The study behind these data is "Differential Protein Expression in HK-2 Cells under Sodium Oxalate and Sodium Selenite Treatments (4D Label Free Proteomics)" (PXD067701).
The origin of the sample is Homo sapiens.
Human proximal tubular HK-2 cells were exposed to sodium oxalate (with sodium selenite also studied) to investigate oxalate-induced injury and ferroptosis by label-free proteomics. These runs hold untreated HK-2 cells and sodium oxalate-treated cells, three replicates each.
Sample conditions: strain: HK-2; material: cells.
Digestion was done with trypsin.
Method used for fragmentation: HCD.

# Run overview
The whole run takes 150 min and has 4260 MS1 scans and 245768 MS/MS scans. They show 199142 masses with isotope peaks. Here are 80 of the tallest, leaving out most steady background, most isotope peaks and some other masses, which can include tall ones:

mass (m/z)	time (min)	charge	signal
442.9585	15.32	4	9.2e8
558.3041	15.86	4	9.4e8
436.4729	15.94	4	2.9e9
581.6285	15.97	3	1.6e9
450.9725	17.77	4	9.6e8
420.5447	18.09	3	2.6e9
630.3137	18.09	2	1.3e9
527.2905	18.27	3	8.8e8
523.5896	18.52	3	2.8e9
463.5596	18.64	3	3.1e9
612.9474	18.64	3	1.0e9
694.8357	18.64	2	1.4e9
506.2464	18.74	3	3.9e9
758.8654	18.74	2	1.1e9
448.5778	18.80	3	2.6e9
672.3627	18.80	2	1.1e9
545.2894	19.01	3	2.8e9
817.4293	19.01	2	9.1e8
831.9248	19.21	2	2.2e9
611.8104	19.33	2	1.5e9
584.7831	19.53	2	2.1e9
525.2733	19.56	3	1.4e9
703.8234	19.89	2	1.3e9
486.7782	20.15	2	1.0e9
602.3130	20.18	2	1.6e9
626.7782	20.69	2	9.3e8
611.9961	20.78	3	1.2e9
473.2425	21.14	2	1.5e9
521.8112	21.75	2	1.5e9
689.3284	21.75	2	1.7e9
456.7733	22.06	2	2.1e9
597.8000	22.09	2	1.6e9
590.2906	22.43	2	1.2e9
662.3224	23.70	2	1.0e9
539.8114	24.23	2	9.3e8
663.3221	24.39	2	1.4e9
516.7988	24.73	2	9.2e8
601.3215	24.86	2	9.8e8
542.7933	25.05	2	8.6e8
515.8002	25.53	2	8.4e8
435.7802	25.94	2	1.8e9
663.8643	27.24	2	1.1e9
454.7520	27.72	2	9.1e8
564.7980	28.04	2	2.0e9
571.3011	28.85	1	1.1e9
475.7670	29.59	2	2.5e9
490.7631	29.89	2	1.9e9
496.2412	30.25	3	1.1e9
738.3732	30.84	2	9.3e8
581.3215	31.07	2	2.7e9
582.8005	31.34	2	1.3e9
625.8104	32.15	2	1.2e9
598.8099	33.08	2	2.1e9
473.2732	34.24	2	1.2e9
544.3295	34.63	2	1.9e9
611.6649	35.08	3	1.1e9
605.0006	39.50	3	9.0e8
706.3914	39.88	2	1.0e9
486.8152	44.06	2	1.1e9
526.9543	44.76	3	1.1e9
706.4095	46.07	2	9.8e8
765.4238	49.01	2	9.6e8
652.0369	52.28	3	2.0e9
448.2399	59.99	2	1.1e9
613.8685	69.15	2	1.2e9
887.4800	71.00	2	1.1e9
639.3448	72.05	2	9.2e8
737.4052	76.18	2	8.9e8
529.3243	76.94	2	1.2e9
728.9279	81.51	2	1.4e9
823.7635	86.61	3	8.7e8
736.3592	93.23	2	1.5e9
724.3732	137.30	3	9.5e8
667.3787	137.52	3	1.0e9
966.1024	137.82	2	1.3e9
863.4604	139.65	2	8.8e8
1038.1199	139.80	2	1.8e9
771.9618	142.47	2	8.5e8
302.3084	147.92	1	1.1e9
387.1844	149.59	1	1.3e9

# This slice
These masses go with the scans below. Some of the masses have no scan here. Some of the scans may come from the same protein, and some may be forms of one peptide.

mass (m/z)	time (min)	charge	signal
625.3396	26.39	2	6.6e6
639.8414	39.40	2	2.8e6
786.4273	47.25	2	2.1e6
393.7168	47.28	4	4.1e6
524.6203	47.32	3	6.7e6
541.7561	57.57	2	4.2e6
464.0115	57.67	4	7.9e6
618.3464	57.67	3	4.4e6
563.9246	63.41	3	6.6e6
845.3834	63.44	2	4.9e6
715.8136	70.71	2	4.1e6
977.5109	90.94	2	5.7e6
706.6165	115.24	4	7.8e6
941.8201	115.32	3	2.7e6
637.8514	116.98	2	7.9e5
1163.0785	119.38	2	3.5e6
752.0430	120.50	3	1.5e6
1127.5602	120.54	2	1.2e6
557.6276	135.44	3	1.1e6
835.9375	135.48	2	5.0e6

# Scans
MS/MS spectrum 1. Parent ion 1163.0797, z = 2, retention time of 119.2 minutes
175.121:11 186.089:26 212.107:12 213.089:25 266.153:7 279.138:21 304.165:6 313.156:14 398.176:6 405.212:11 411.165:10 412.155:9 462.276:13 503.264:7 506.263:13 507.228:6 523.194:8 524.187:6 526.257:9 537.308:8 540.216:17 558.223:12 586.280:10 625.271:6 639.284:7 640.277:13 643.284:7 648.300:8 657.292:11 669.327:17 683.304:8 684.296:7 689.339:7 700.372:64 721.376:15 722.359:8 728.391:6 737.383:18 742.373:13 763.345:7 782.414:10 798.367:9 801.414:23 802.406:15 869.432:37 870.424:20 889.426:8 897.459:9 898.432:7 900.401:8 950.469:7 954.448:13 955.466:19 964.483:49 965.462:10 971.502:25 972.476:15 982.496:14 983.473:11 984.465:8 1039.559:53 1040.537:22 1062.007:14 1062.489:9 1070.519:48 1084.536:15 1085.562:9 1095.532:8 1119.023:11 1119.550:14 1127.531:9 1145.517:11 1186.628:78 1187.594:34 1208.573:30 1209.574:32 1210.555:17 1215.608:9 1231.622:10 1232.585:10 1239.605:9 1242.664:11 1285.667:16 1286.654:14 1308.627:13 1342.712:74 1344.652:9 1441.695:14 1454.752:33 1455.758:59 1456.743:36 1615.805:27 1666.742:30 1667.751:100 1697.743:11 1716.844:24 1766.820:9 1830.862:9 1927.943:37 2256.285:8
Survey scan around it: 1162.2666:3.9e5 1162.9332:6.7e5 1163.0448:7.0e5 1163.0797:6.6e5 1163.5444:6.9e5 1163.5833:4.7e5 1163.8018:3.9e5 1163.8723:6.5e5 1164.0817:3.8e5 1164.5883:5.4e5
Best hit: ANPDPNTC[+57.0215]LGVFGLSLYTTER
Probability: 99%
Source protein: Transformer-2 protein homolog alpha (TRA2A, Q13595)
Fragment assignments:
1186.628: y10
1342.712: y12
1455.758: y13
1039.559: y9
964.483: y17²⁺
1070.519: y19²⁺
869.432: y7
1927.943: y17
1615.805: y14
186.089: b2
1716.844: y15
955.466: y17-H2O²⁺
669.327: y5
1285.667: y11
1062.007: y19-NH3²⁺
506.263: y4
175.121: y1
405.212: y3
1119.023: y20-NH3²⁺
782.414: y6
1127.531: y20²⁺
304.165: y2
728.391: y13²⁺

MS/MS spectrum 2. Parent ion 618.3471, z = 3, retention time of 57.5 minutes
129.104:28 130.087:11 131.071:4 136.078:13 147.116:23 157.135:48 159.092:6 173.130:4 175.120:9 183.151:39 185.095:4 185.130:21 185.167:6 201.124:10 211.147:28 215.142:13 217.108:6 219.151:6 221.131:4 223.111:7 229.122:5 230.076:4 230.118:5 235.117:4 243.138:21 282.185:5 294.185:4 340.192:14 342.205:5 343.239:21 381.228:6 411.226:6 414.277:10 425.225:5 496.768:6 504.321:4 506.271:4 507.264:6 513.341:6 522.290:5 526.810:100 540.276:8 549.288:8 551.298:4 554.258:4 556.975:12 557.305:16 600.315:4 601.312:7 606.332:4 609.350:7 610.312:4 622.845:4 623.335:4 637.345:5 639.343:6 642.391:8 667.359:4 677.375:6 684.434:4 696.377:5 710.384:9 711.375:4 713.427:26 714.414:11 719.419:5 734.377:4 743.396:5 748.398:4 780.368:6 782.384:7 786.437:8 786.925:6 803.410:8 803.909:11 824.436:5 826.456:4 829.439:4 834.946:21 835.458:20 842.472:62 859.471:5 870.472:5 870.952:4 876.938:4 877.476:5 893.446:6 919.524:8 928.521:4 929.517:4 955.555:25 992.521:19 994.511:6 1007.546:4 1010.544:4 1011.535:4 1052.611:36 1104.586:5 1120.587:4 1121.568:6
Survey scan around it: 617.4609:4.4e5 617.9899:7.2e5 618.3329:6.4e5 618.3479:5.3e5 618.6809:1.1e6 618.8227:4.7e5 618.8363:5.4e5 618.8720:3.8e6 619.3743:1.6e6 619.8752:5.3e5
Best hit: IAPSGHGLKPLDIEFMK
Probability: 98%
Source protein: Septin-7 (SEPTIN7, Q16181)
Fragment assignments:
157.135: a2
129.104: y1-H2O
147.116: y1
185.130: b2
834.946: y15²⁺
992.521: y8
130.087: y1-NH3
786.437: y14²⁺
782.384: y6
496.768: y8²⁺
425.225: y3
637.345: y11-NH3²⁺
870.472: y16²⁺
282.185: b3
554.258: y4
667.359: y5
734.377: y13-NH3²⁺

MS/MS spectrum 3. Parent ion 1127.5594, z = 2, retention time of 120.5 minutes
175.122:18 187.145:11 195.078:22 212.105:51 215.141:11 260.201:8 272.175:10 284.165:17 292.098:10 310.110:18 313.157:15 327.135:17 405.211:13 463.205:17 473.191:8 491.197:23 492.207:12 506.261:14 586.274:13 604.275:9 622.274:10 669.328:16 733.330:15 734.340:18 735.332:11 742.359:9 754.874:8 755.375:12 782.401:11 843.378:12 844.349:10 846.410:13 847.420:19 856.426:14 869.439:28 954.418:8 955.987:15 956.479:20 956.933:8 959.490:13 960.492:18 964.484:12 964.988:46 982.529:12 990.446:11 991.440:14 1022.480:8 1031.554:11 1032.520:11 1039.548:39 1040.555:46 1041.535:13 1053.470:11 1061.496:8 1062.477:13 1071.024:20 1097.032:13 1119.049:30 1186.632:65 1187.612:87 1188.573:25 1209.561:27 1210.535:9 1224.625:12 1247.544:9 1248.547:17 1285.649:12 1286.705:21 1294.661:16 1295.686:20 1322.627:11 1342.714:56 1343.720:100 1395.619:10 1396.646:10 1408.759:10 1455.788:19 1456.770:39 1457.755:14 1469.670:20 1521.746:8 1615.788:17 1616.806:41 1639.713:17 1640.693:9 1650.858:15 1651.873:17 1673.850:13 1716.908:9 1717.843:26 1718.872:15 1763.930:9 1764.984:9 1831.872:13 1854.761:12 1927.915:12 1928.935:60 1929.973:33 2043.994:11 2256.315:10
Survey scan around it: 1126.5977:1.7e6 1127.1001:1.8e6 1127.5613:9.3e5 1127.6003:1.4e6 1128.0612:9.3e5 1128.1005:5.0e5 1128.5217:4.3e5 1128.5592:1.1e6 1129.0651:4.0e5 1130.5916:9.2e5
Compared with scan 1, this peptide measures about 71.04 Da lighter. Recurring here: scan 1's y6, y7, y9, y10, y12, y13, y14 and y17²⁺.
Best hit: NPDPNTC[+57.0215]LGVFGLSLYTTER
Probability: 99%
Source protein: Transformer-2 protein homolog alpha (TRA2A, Q13595)
Fragment assignments:
1186.632: y10
1342.714: y12
212.105: b2
1040.555: y9 13C
1039.548: y9
1119.049: prec-NH3²⁺
869.439: y7
195.078: b2-NH3
1455.788: y13
310.110: b3-NH3
175.122: y1
1615.788: y14
327.135: b3
669.328: y5
955.987: y17-NH3²⁺
506.261: y4
1831.872: b17-H2O
586.274: internal-PNTC[+57.0215]L
405.211: y3
964.484: y17²⁺
982.529: y8
782.401: y6
1716.908: y15
1061.496: y19-H2O²⁺

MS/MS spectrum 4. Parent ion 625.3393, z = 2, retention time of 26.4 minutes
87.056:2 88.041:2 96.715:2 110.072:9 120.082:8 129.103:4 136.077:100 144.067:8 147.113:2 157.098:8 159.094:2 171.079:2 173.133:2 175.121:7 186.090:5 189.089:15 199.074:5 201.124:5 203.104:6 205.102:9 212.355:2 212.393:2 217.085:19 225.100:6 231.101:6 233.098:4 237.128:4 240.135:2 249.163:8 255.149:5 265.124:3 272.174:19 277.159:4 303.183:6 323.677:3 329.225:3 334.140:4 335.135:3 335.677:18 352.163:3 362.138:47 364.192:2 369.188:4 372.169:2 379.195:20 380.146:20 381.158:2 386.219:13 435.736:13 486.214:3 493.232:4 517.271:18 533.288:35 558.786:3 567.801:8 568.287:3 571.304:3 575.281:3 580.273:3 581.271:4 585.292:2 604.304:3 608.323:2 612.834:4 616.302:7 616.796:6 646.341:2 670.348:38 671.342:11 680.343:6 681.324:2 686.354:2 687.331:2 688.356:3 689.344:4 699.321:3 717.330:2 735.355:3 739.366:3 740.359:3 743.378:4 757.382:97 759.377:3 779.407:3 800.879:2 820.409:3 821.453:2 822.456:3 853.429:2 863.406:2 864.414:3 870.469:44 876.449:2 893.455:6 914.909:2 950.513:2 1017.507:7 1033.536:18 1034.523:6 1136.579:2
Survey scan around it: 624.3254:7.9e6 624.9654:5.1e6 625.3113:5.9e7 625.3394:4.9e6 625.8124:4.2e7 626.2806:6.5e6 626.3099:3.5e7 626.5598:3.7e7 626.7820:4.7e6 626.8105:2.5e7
Best hit: LSGVNVVYDQR
Probability: 85%
Alternatives: something else (15%)
Source protein: Transformer-2 protein homolog alpha (TRA2A, Q13595)
Fragment assignments:
136.077: immonium Y
175.121: y1
893.455: y7
680.343: y5
303.183: y2
201.124: b2
581.271: y4
779.407: y6
240.135: b3-H2O
88.041: immonium D
87.056: immonium N
1136.579: y10
173.133: a2

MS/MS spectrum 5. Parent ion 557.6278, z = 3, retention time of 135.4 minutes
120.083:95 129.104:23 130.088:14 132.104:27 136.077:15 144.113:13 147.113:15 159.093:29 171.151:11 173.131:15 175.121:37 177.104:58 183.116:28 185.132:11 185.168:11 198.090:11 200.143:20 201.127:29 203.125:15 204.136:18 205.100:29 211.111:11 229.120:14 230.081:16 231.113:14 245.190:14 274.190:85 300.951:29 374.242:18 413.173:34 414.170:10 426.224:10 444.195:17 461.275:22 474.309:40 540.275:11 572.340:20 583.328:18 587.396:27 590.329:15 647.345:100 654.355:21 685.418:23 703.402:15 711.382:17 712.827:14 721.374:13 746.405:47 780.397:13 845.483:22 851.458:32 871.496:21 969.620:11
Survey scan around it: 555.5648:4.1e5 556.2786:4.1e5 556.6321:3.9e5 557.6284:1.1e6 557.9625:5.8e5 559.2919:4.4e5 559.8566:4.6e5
Best hit: GFEFTLMVVGESGLGK
Probability: 99%
Source protein: Septin-7 (SEPTIN7, Q16181) (or a close relative)
Fragment assignments:
647.345: y7
120.083: immonium F
177.104: a2
746.405: y8
205.100: b2
129.104: y1-H2O
461.275: y5
845.483: y9
204.136: y2
374.242: y4
147.113: y1
590.329: y6
130.088: y1-NH3

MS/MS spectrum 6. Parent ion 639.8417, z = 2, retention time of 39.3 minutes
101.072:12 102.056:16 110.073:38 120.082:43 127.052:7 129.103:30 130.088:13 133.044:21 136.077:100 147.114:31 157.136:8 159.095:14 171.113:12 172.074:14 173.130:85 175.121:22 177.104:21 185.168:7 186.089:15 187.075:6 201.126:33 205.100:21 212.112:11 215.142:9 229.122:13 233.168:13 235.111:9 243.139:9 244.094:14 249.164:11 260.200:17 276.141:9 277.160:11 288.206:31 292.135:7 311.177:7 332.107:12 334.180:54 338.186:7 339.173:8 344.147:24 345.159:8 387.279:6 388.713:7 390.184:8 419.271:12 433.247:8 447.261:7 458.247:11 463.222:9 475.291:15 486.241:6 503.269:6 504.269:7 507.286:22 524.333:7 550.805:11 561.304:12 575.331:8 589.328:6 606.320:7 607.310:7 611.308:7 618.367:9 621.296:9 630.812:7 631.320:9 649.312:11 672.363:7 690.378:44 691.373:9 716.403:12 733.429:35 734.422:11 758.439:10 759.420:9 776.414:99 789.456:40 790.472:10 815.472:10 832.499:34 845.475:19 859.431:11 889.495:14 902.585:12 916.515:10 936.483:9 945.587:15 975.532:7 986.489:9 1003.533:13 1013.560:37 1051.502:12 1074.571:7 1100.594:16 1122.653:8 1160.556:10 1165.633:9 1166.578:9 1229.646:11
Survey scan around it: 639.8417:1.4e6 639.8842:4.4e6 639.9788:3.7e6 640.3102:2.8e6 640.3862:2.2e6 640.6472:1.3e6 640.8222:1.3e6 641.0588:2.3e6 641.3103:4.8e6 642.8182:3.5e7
Best hit: GFANLPNQVYR
Probability: 99%
Source protein: Septin-7 (SEPTIN7, Q16181)
Fragment assignments:
136.077: immonium Y
776.414: y6
120.082: immonium F
175.121: y1
177.104: a2
205.100: b2
889.495: y7
1003.533: y8
101.072: immonium Q
276.141: b3
631.320: prec-NH3²⁺
986.489: y8-NH3
390.184: b4
338.186: y2
1074.571: y9
388.713: y6²⁺
486.241: b5-NH3
503.269: b5

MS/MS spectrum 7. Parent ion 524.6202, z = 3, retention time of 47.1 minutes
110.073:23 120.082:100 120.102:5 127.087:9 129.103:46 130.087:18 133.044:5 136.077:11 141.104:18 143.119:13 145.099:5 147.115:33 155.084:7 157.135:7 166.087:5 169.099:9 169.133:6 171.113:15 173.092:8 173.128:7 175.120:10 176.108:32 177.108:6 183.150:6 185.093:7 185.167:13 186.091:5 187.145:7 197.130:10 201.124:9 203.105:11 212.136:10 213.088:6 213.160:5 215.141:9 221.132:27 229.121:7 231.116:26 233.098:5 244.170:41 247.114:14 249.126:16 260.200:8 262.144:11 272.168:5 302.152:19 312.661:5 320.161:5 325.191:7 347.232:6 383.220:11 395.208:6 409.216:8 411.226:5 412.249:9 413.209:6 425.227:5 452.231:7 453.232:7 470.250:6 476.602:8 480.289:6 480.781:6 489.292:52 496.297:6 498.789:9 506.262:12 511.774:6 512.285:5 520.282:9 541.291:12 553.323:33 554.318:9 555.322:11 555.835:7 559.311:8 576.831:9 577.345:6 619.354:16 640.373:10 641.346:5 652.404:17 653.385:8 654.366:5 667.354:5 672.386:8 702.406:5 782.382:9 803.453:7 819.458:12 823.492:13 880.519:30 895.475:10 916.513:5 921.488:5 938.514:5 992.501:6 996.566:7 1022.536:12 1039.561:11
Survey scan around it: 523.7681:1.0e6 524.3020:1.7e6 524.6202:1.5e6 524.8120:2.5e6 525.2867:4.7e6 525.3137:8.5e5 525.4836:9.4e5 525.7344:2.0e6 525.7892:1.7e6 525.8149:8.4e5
Compared with scan 2, the neutral mass is about 281.18 Da lighter. Shared peaks include scan 2's y1, y3, y5 and y6.
Best hit: SGHGLKPLDIEFMK
Probability: 95%
Source protein: Septin-7 (SEPTIN7, Q16181)
Fragment assignments:
120.082: immonium F
129.103: y1-H2O
147.115: y1
110.073: immonium H
130.087: y1-NH3
895.475: y7
782.382: y6
476.602: y12³⁺
452.231: b5
425.227: y3
667.354: y5

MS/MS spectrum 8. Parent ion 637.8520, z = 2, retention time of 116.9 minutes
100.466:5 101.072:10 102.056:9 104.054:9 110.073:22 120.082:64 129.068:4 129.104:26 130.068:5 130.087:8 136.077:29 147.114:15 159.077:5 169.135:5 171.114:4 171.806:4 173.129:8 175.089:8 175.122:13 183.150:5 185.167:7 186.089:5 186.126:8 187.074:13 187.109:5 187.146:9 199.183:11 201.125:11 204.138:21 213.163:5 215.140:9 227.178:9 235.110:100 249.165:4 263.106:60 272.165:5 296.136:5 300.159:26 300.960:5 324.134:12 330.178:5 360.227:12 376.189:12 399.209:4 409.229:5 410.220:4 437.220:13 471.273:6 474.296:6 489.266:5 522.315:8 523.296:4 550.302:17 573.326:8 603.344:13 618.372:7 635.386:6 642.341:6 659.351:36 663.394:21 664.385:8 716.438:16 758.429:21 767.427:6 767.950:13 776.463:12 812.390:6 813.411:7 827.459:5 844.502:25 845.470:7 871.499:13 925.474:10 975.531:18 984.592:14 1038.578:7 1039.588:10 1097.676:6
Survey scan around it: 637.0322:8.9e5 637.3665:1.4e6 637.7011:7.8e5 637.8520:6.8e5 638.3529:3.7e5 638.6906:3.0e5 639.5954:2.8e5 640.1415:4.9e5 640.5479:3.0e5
Best hit: DALMQLESVLR
Probability: 99%
Source protein: Cytochrome P450 20A1 (CYP20A1, Q6UW02)
Fragment assignments:
300.159: b3
844.502: y7
975.531: y8
716.438: y6
187.074: b2
603.344: y5
175.122: y1
101.072: immonium Q
102.056: immonium E
104.054: immonium M
474.296: y4
827.459: y7-NH3
159.077: a2
272.165: a3

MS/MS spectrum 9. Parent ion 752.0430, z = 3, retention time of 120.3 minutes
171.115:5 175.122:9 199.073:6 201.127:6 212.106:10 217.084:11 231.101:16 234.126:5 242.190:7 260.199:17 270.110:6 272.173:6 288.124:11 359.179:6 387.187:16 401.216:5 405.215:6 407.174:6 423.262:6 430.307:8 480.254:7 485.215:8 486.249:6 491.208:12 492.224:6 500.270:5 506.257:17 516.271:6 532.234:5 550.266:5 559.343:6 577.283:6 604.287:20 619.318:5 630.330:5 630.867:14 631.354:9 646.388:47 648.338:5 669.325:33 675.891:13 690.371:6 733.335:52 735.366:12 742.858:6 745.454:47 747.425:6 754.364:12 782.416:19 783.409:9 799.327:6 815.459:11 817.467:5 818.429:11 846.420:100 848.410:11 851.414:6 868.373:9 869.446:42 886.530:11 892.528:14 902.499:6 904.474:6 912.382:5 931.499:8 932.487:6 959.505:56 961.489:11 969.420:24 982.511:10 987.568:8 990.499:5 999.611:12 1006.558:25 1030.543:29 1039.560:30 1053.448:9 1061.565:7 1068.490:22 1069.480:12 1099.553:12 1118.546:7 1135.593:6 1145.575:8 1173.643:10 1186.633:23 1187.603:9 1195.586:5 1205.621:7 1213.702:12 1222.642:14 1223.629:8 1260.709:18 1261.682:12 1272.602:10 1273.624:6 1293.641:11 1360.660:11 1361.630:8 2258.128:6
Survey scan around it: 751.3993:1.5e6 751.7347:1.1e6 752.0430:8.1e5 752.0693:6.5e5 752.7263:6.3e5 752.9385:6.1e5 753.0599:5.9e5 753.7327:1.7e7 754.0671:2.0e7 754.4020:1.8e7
The same neutral mass as scan 3, at another charge and at about the same time. The peaks in common include that scan's y3, y4, y5, y6, y7, y8, y9 and y10.
Best hit: NPDPNTC[+57.0215]LGVFGLSLYTTER
Probability: 99%
Source protein: Transformer-2 protein homolog alpha (TRA2A, Q13595)
Fragment assignments:
869.446: y7
669.325: y5
1039.560: y9
969.420: b9
1186.633: y10
1068.490: b10
782.416: y6
506.257: y4
212.106: b2
982.511: y8
1272.602: b12
175.122: y1
405.215: y3
799.327: b7
851.414: y7-H2O
912.382: b8

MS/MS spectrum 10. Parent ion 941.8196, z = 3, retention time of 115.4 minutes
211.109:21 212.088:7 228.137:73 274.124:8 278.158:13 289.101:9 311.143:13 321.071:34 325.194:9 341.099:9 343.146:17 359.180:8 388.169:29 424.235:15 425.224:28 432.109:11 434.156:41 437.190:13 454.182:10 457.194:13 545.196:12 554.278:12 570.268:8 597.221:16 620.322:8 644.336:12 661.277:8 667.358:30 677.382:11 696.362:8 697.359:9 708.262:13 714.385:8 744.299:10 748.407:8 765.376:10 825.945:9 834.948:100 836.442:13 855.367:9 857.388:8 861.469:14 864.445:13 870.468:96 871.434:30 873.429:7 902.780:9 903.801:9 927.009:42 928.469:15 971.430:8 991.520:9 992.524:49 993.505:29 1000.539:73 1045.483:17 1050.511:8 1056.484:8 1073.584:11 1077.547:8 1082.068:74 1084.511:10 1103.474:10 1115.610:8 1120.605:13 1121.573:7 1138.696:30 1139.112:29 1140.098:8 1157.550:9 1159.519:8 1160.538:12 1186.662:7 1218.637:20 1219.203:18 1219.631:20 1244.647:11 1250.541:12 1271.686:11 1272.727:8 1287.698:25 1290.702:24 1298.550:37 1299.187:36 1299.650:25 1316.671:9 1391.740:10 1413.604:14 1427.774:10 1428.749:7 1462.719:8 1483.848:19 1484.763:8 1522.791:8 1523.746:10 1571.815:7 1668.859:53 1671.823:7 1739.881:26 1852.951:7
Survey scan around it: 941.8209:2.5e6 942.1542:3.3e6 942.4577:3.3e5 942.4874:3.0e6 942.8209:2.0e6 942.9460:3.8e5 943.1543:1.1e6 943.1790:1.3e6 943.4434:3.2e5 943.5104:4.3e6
Relative to scan 2, the neutral mass is about 970.42 Da heavier. Shared peaks include that scan's y3, y5, y8, y15²⁺ and y16²⁺.
Best hit: VQC[+57.0215]C[+57.0215]LYFIAPSGHGLKPLDIEFMK
Probability: 99%
Source protein: Septin-7 (SEPTIN7, Q16181)
Fragment assignments:
834.948: y15²⁺
870.468: y16²⁺
1082.068: y19²⁺
1000.539: y18²⁺
228.137: b2
1668.859: y15
992.524: y8
927.009: y17²⁺
434.156: internal-C[+57.0215]C[+57.0215]L
321.071: internal-C[+57.0215]C[+57.0215]
667.358: y5
388.169: b3
425.224: y3
1739.881: y16
1290.702: y11
211.109: b2-NH3
1218.637: y21²⁺
597.221: internal-C[+57.0215]C[+57.0215]LY
861.469: y16-H2O²⁺
437.190: internal-C[+57.0215]LY
1120.605: y9
278.158: y2
311.143: internal-YF
554.278: y4
1073.584: y19-NH3²⁺
1084.511: b8
1427.774: y12
991.520: y18-H2O²⁺
289.101: internal-QC[+57.0215]
825.945: y15-H2O²⁺
714.385: y12²⁺
1272.727: y11-H2O
971.430: b7
274.124: internal-C[+57.0215]L
661.277: b5
1571.815: y14

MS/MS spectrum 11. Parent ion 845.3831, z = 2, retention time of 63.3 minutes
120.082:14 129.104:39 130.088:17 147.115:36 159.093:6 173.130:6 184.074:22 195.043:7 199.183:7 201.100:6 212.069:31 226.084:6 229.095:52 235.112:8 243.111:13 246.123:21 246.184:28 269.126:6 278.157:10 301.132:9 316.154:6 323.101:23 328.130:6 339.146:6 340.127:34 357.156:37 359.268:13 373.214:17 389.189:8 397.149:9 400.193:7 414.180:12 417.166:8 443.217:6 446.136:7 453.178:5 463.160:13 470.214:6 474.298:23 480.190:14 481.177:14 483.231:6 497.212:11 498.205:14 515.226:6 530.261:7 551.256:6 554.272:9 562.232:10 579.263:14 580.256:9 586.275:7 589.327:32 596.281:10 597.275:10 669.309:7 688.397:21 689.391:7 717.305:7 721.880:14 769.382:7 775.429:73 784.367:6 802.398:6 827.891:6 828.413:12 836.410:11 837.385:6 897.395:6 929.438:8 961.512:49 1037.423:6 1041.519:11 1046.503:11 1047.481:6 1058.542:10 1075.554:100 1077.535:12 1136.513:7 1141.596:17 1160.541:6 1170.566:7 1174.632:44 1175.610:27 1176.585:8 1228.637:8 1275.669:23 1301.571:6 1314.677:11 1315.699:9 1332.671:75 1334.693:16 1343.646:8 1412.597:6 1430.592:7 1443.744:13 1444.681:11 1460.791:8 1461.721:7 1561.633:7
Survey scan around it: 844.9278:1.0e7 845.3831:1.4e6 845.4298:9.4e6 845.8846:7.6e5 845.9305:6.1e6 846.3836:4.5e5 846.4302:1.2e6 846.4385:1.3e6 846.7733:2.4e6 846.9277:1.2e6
Best hit: KMEMEMEQVFEMK
Probability: 90%
Source protein: Septin-7 (SEPTIN7, Q16181)
Fragment assignments:
129.104: y1-H2O
147.115: y1
130.088: y1-NH3
120.082: immonium F
278.157: y2
554.272: y4
389.189: b3
1430.592: y11
1561.633: y12
1412.597: b11
1301.571: y10
1037.423: b8

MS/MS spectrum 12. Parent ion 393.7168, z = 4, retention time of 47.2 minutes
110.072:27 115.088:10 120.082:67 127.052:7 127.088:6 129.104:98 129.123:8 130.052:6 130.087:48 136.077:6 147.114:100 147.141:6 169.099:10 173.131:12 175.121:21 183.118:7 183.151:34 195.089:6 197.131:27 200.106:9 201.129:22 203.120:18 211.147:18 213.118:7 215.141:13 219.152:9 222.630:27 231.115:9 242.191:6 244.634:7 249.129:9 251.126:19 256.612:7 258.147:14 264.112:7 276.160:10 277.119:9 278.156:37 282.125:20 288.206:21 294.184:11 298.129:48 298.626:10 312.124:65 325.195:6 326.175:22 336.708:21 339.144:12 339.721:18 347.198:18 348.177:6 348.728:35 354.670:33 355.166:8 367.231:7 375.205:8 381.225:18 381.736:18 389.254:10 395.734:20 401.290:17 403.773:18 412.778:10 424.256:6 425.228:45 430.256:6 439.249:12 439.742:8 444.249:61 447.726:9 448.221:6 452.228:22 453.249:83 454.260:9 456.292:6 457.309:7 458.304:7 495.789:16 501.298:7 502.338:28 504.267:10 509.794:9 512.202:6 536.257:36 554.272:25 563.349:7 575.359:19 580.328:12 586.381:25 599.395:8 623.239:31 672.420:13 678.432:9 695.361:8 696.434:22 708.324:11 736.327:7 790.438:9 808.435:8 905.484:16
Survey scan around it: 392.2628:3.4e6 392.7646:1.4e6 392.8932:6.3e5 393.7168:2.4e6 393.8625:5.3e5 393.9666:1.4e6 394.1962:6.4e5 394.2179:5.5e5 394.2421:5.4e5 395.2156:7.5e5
Same neutral mass as scan 7, in a different charge state and at about the same time. Recurring here: that scan's b5, y1 and y3.
Best hit: SGHGLKPLDIEFMK
Probability: 99%
Source protein: Septin-7 (SEPTIN7, Q16181)
Fragment assignments:
147.114: y1
129.104: y1-H2O
453.249: b9²⁺
120.082: immonium F
444.249: b9-H2O²⁺
130.087: y1-NH3
425.228: y3
278.156: y2
536.257: y4-H2O
110.072: immonium H
554.272: y4
326.175: internal-PLD
452.228: b5
395.734: b8²⁺
282.125: b3
905.484: b9
339.144: b4
580.328: b6
509.794: b10²⁺
264.112: b3-H2O
127.052: b2-H2O
213.118: y3²⁺

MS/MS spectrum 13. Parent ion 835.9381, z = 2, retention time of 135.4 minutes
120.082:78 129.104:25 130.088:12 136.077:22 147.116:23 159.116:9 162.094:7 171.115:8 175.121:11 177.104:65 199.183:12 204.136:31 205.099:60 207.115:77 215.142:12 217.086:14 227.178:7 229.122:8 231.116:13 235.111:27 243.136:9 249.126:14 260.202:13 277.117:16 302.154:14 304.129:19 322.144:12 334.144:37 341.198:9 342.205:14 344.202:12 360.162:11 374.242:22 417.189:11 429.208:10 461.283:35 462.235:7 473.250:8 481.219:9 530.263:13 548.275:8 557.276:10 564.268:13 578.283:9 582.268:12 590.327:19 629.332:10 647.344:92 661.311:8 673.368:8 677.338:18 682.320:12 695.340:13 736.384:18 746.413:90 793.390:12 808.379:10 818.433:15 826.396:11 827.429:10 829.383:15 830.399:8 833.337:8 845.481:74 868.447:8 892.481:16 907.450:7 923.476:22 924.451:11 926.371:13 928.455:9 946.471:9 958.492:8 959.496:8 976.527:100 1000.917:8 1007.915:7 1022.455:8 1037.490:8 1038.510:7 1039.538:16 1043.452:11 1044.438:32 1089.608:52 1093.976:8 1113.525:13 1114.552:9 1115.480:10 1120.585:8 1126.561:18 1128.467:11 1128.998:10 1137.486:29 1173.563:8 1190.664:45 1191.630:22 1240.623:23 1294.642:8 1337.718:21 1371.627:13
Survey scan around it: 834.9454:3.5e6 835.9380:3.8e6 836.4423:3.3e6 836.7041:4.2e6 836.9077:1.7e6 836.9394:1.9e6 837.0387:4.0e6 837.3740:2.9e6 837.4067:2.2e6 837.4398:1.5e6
Same neutral mass as scan 5, in a different charge state and at about the same time. Recurring here: scan 5's y1, y2, y4, y5, y6, y7, y8 and y9.
Best hit: GFEFTLMVVGESGLGK
Probability: 99%
Source protein: Septin-7 (SEPTIN7, Q16181) (or a close relative)
Fragment assignments:
976.527: y10
647.344: y7
746.413: y8
120.082: immonium F
845.481: y9
177.104: a2
205.099: b2
1089.608: y11
1190.664: y12
334.144: b3
461.283: y5
204.136: y2
129.104: y1-H2O
147.116: y1
374.242: y4
1337.718: y13
590.327: y6
677.338: b6-H2O
217.086: internal-ES
249.126: internal-FT
231.116: internal-FT-H2O
695.340: b6
344.202: internal-LMV
215.142: internal-TL
582.268: b5
130.088: y1-NH3
826.396: b7
808.379: b7-H2O
629.332: y7-H2O
827.429: prec-NH3²⁺
481.219: b4
959.496: y10-NH3
171.115: internal-GL
907.450: b8-H2O

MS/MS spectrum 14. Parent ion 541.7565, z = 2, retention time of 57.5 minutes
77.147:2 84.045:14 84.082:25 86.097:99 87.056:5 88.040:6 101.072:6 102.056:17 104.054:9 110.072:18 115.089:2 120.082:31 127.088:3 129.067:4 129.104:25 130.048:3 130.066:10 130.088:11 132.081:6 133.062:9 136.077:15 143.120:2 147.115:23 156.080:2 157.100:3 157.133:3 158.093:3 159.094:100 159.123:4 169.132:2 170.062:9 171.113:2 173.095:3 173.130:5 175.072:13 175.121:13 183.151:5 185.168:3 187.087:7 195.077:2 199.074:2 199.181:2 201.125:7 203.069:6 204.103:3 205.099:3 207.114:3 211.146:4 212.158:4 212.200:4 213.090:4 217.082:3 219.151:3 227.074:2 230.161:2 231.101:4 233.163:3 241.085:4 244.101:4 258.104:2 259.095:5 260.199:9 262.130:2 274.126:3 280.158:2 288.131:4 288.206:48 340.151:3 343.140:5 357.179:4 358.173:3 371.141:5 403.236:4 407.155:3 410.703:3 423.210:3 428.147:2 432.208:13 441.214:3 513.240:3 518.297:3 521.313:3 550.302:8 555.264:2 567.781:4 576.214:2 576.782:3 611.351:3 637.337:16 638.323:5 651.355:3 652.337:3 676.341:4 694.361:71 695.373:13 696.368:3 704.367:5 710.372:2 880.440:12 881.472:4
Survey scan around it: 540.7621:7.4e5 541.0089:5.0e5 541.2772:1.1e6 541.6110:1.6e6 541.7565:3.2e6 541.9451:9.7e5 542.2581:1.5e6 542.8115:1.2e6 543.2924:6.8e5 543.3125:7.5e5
Best hit: DSWGSFDLR
Probability: 99%
Source protein: FMR1-interacting protein NUFIP2 (NUFIP2, Q7Z417)
Fragment assignments:
159.094: immonium W
86.097: immonium L/I
694.361: y6
288.206: y2
120.082: immonium F
637.337: y5
175.072: a2
175.121: y1
432.208: y7-NH3²⁺
880.440: y7
550.302: y4
203.069: b2
88.040: a1
371.141: b3-H2O
403.236: y3
158.093: y1-NH3

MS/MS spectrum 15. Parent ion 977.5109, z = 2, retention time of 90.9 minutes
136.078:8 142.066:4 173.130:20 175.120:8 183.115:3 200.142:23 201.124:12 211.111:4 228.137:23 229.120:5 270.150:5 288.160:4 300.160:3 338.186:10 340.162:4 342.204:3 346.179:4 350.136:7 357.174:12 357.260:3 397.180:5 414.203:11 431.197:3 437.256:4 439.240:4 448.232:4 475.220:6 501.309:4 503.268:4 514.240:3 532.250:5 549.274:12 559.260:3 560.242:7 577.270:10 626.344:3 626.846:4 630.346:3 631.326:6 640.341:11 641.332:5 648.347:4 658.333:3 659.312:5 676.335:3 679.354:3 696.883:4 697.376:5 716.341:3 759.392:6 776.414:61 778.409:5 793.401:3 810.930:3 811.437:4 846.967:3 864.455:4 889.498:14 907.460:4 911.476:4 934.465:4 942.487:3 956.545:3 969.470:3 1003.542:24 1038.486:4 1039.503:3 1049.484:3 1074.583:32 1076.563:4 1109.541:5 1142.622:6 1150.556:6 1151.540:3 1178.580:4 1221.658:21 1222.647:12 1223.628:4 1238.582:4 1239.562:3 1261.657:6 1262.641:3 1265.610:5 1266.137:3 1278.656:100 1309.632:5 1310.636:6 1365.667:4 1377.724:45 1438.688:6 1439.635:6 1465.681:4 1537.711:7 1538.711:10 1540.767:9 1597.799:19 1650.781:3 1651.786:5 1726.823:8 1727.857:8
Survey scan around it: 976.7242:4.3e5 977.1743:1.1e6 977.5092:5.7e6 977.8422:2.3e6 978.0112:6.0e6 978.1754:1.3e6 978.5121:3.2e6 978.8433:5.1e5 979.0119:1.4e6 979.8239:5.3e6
Relative to scan 6, the neutral mass is about 675.34 Da heavier. Recurring here: that scan's y1, y2, y6, y7, y8 and y9.
Best hit: NLEGYVGFANLPNQVYR
Probability: 99%
Source protein: Septin-7 (SEPTIN7, Q16181)
Fragment assignments:
1278.656: y11
776.414: y6
1377.724: y12
1074.583: y9
1003.542: y8
228.137: b2
200.142: a2
1221.658: y10
1597.799: y14
889.498: y7
549.274: a5
357.174: b3
414.203: b4
338.186: y2
577.270: b5
1540.767: y13
175.120: y1
1726.823: y15
136.078: immonium Y
350.136: internal-EGY
560.242: b5-NH3
1261.657: y11-NH3
631.326: y11-NH3²⁺
759.392: y6-NH3
397.180: b4-NH3
659.312: b6-NH3
211.111: b2-NH3
911.476: y16-H2O²⁺
340.162: internal-PNQ
437.256: y3
1178.580: b11
679.354: y5
676.335: b6
300.160: internal-LEG
716.341: b7-NH3
658.333: b6-H2O
559.260: b5-H2O

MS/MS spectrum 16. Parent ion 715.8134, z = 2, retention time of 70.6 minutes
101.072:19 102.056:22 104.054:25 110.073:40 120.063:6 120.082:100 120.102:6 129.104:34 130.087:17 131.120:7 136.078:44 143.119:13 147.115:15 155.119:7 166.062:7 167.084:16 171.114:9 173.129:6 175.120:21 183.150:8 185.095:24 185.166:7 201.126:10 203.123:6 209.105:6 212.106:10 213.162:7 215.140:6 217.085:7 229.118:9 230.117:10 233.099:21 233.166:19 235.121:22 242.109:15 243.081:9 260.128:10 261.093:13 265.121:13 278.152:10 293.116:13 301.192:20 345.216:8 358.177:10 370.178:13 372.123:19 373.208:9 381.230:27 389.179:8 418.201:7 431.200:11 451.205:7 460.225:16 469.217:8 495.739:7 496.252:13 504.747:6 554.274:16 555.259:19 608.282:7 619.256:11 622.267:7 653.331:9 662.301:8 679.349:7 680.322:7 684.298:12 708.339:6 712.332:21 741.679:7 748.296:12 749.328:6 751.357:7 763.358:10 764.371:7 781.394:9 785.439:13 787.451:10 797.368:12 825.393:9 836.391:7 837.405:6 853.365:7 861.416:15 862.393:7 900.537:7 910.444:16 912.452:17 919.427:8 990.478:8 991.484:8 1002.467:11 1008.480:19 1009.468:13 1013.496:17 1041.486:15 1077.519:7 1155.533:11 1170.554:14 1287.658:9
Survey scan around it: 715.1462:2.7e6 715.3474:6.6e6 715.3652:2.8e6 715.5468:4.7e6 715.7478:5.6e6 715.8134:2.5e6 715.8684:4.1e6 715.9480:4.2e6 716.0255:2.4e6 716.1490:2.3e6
Compared with scan 11, the neutral mass is about 259.14 Da lighter. Recurring here: scan 11's y1, y2 and y4.
Best hit: EMEMEQVFEMK
Probability: 99%
Source protein: Septin-7 (SEPTIN7, Q16181)
Fragment assignments:
120.082: immonium F
129.104: y1-H2O
104.054: immonium M
102.056: a1
233.099: a2
101.072: immonium Q
372.123: b3-H2O
130.087: y1-NH3
910.444: y7
554.274: y4
1041.486: y8
147.115: y1
261.093: b2
278.152: y2
653.331: y5
243.081: b2-H2O
781.394: y6
389.179: y3-H2O
764.371: y6-NH3

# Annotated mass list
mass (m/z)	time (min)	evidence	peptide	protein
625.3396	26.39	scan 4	LSGVNVVYDQR	TRA2A
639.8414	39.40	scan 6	GFANLPNQVYR	SEPTIN7
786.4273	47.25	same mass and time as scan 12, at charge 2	SGHGLKPLDIEFMK	SEPTIN7
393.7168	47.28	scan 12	SGHGLKPLDIEFMK	SEPTIN7
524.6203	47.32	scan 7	SGHGLKPLDIEFMK	SEPTIN7
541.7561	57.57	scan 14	DSWGSFDLR	NUFIP2
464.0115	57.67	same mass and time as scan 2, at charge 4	IAPSGHGLKPLDIEFMK	SEPTIN7
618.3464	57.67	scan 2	IAPSGHGLKPLDIEFMK	SEPTIN7
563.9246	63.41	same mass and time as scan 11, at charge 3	KMEMEMEQVFEMK	SEPTIN7
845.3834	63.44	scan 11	KMEMEMEQVFEMK	SEPTIN7
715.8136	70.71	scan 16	EMEMEQVFEMK	SEPTIN7
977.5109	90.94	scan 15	NLEGYVGFANLPNQVYR	SEPTIN7
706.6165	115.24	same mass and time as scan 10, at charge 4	VQC[+57.0215]C[+57.0215]LYFIAPSGHGLKPLDIEFMK	SEPTIN7
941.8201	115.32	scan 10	VQC[+57.0215]C[+57.0215]LYFIAPSGHGLKPLDIEFMK	SEPTIN7
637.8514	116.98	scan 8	DALMQLESVLR	CYP20A1
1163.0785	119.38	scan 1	ANPDPNTC[+57.0215]LGVFGLSLYTTER	TRA2A
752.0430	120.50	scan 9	NPDPNTC[+57.0215]LGVFGLSLYTTER	TRA2A
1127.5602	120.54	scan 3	NPDPNTC[+57.0215]LGVFGLSLYTTER	TRA2A
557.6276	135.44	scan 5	GFEFTLMVVGESGLGK	SEPTIN7 (or a close relative)
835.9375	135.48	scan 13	GFEFTLMVVGESGLGK	SEPTIN7 (or a close relative)

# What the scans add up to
- Scans 1, 3, 4 and 9: 3 peptides of Transformer-2 protein homolog alpha (TRA2A, Q13595). These scans cover residues 113-133 and 145-155 of its 282 residues.
- Scans 2, 5, 6, 7, 10, 11, 12, 13, 15 and 16: 8 peptides of Septin-7 (SEPTIN7, Q16181). These scans cover residues 26-42, 48-63, 158-181 and 352-364 of its 437 residues. 1 of the peptides could also come from a close relative.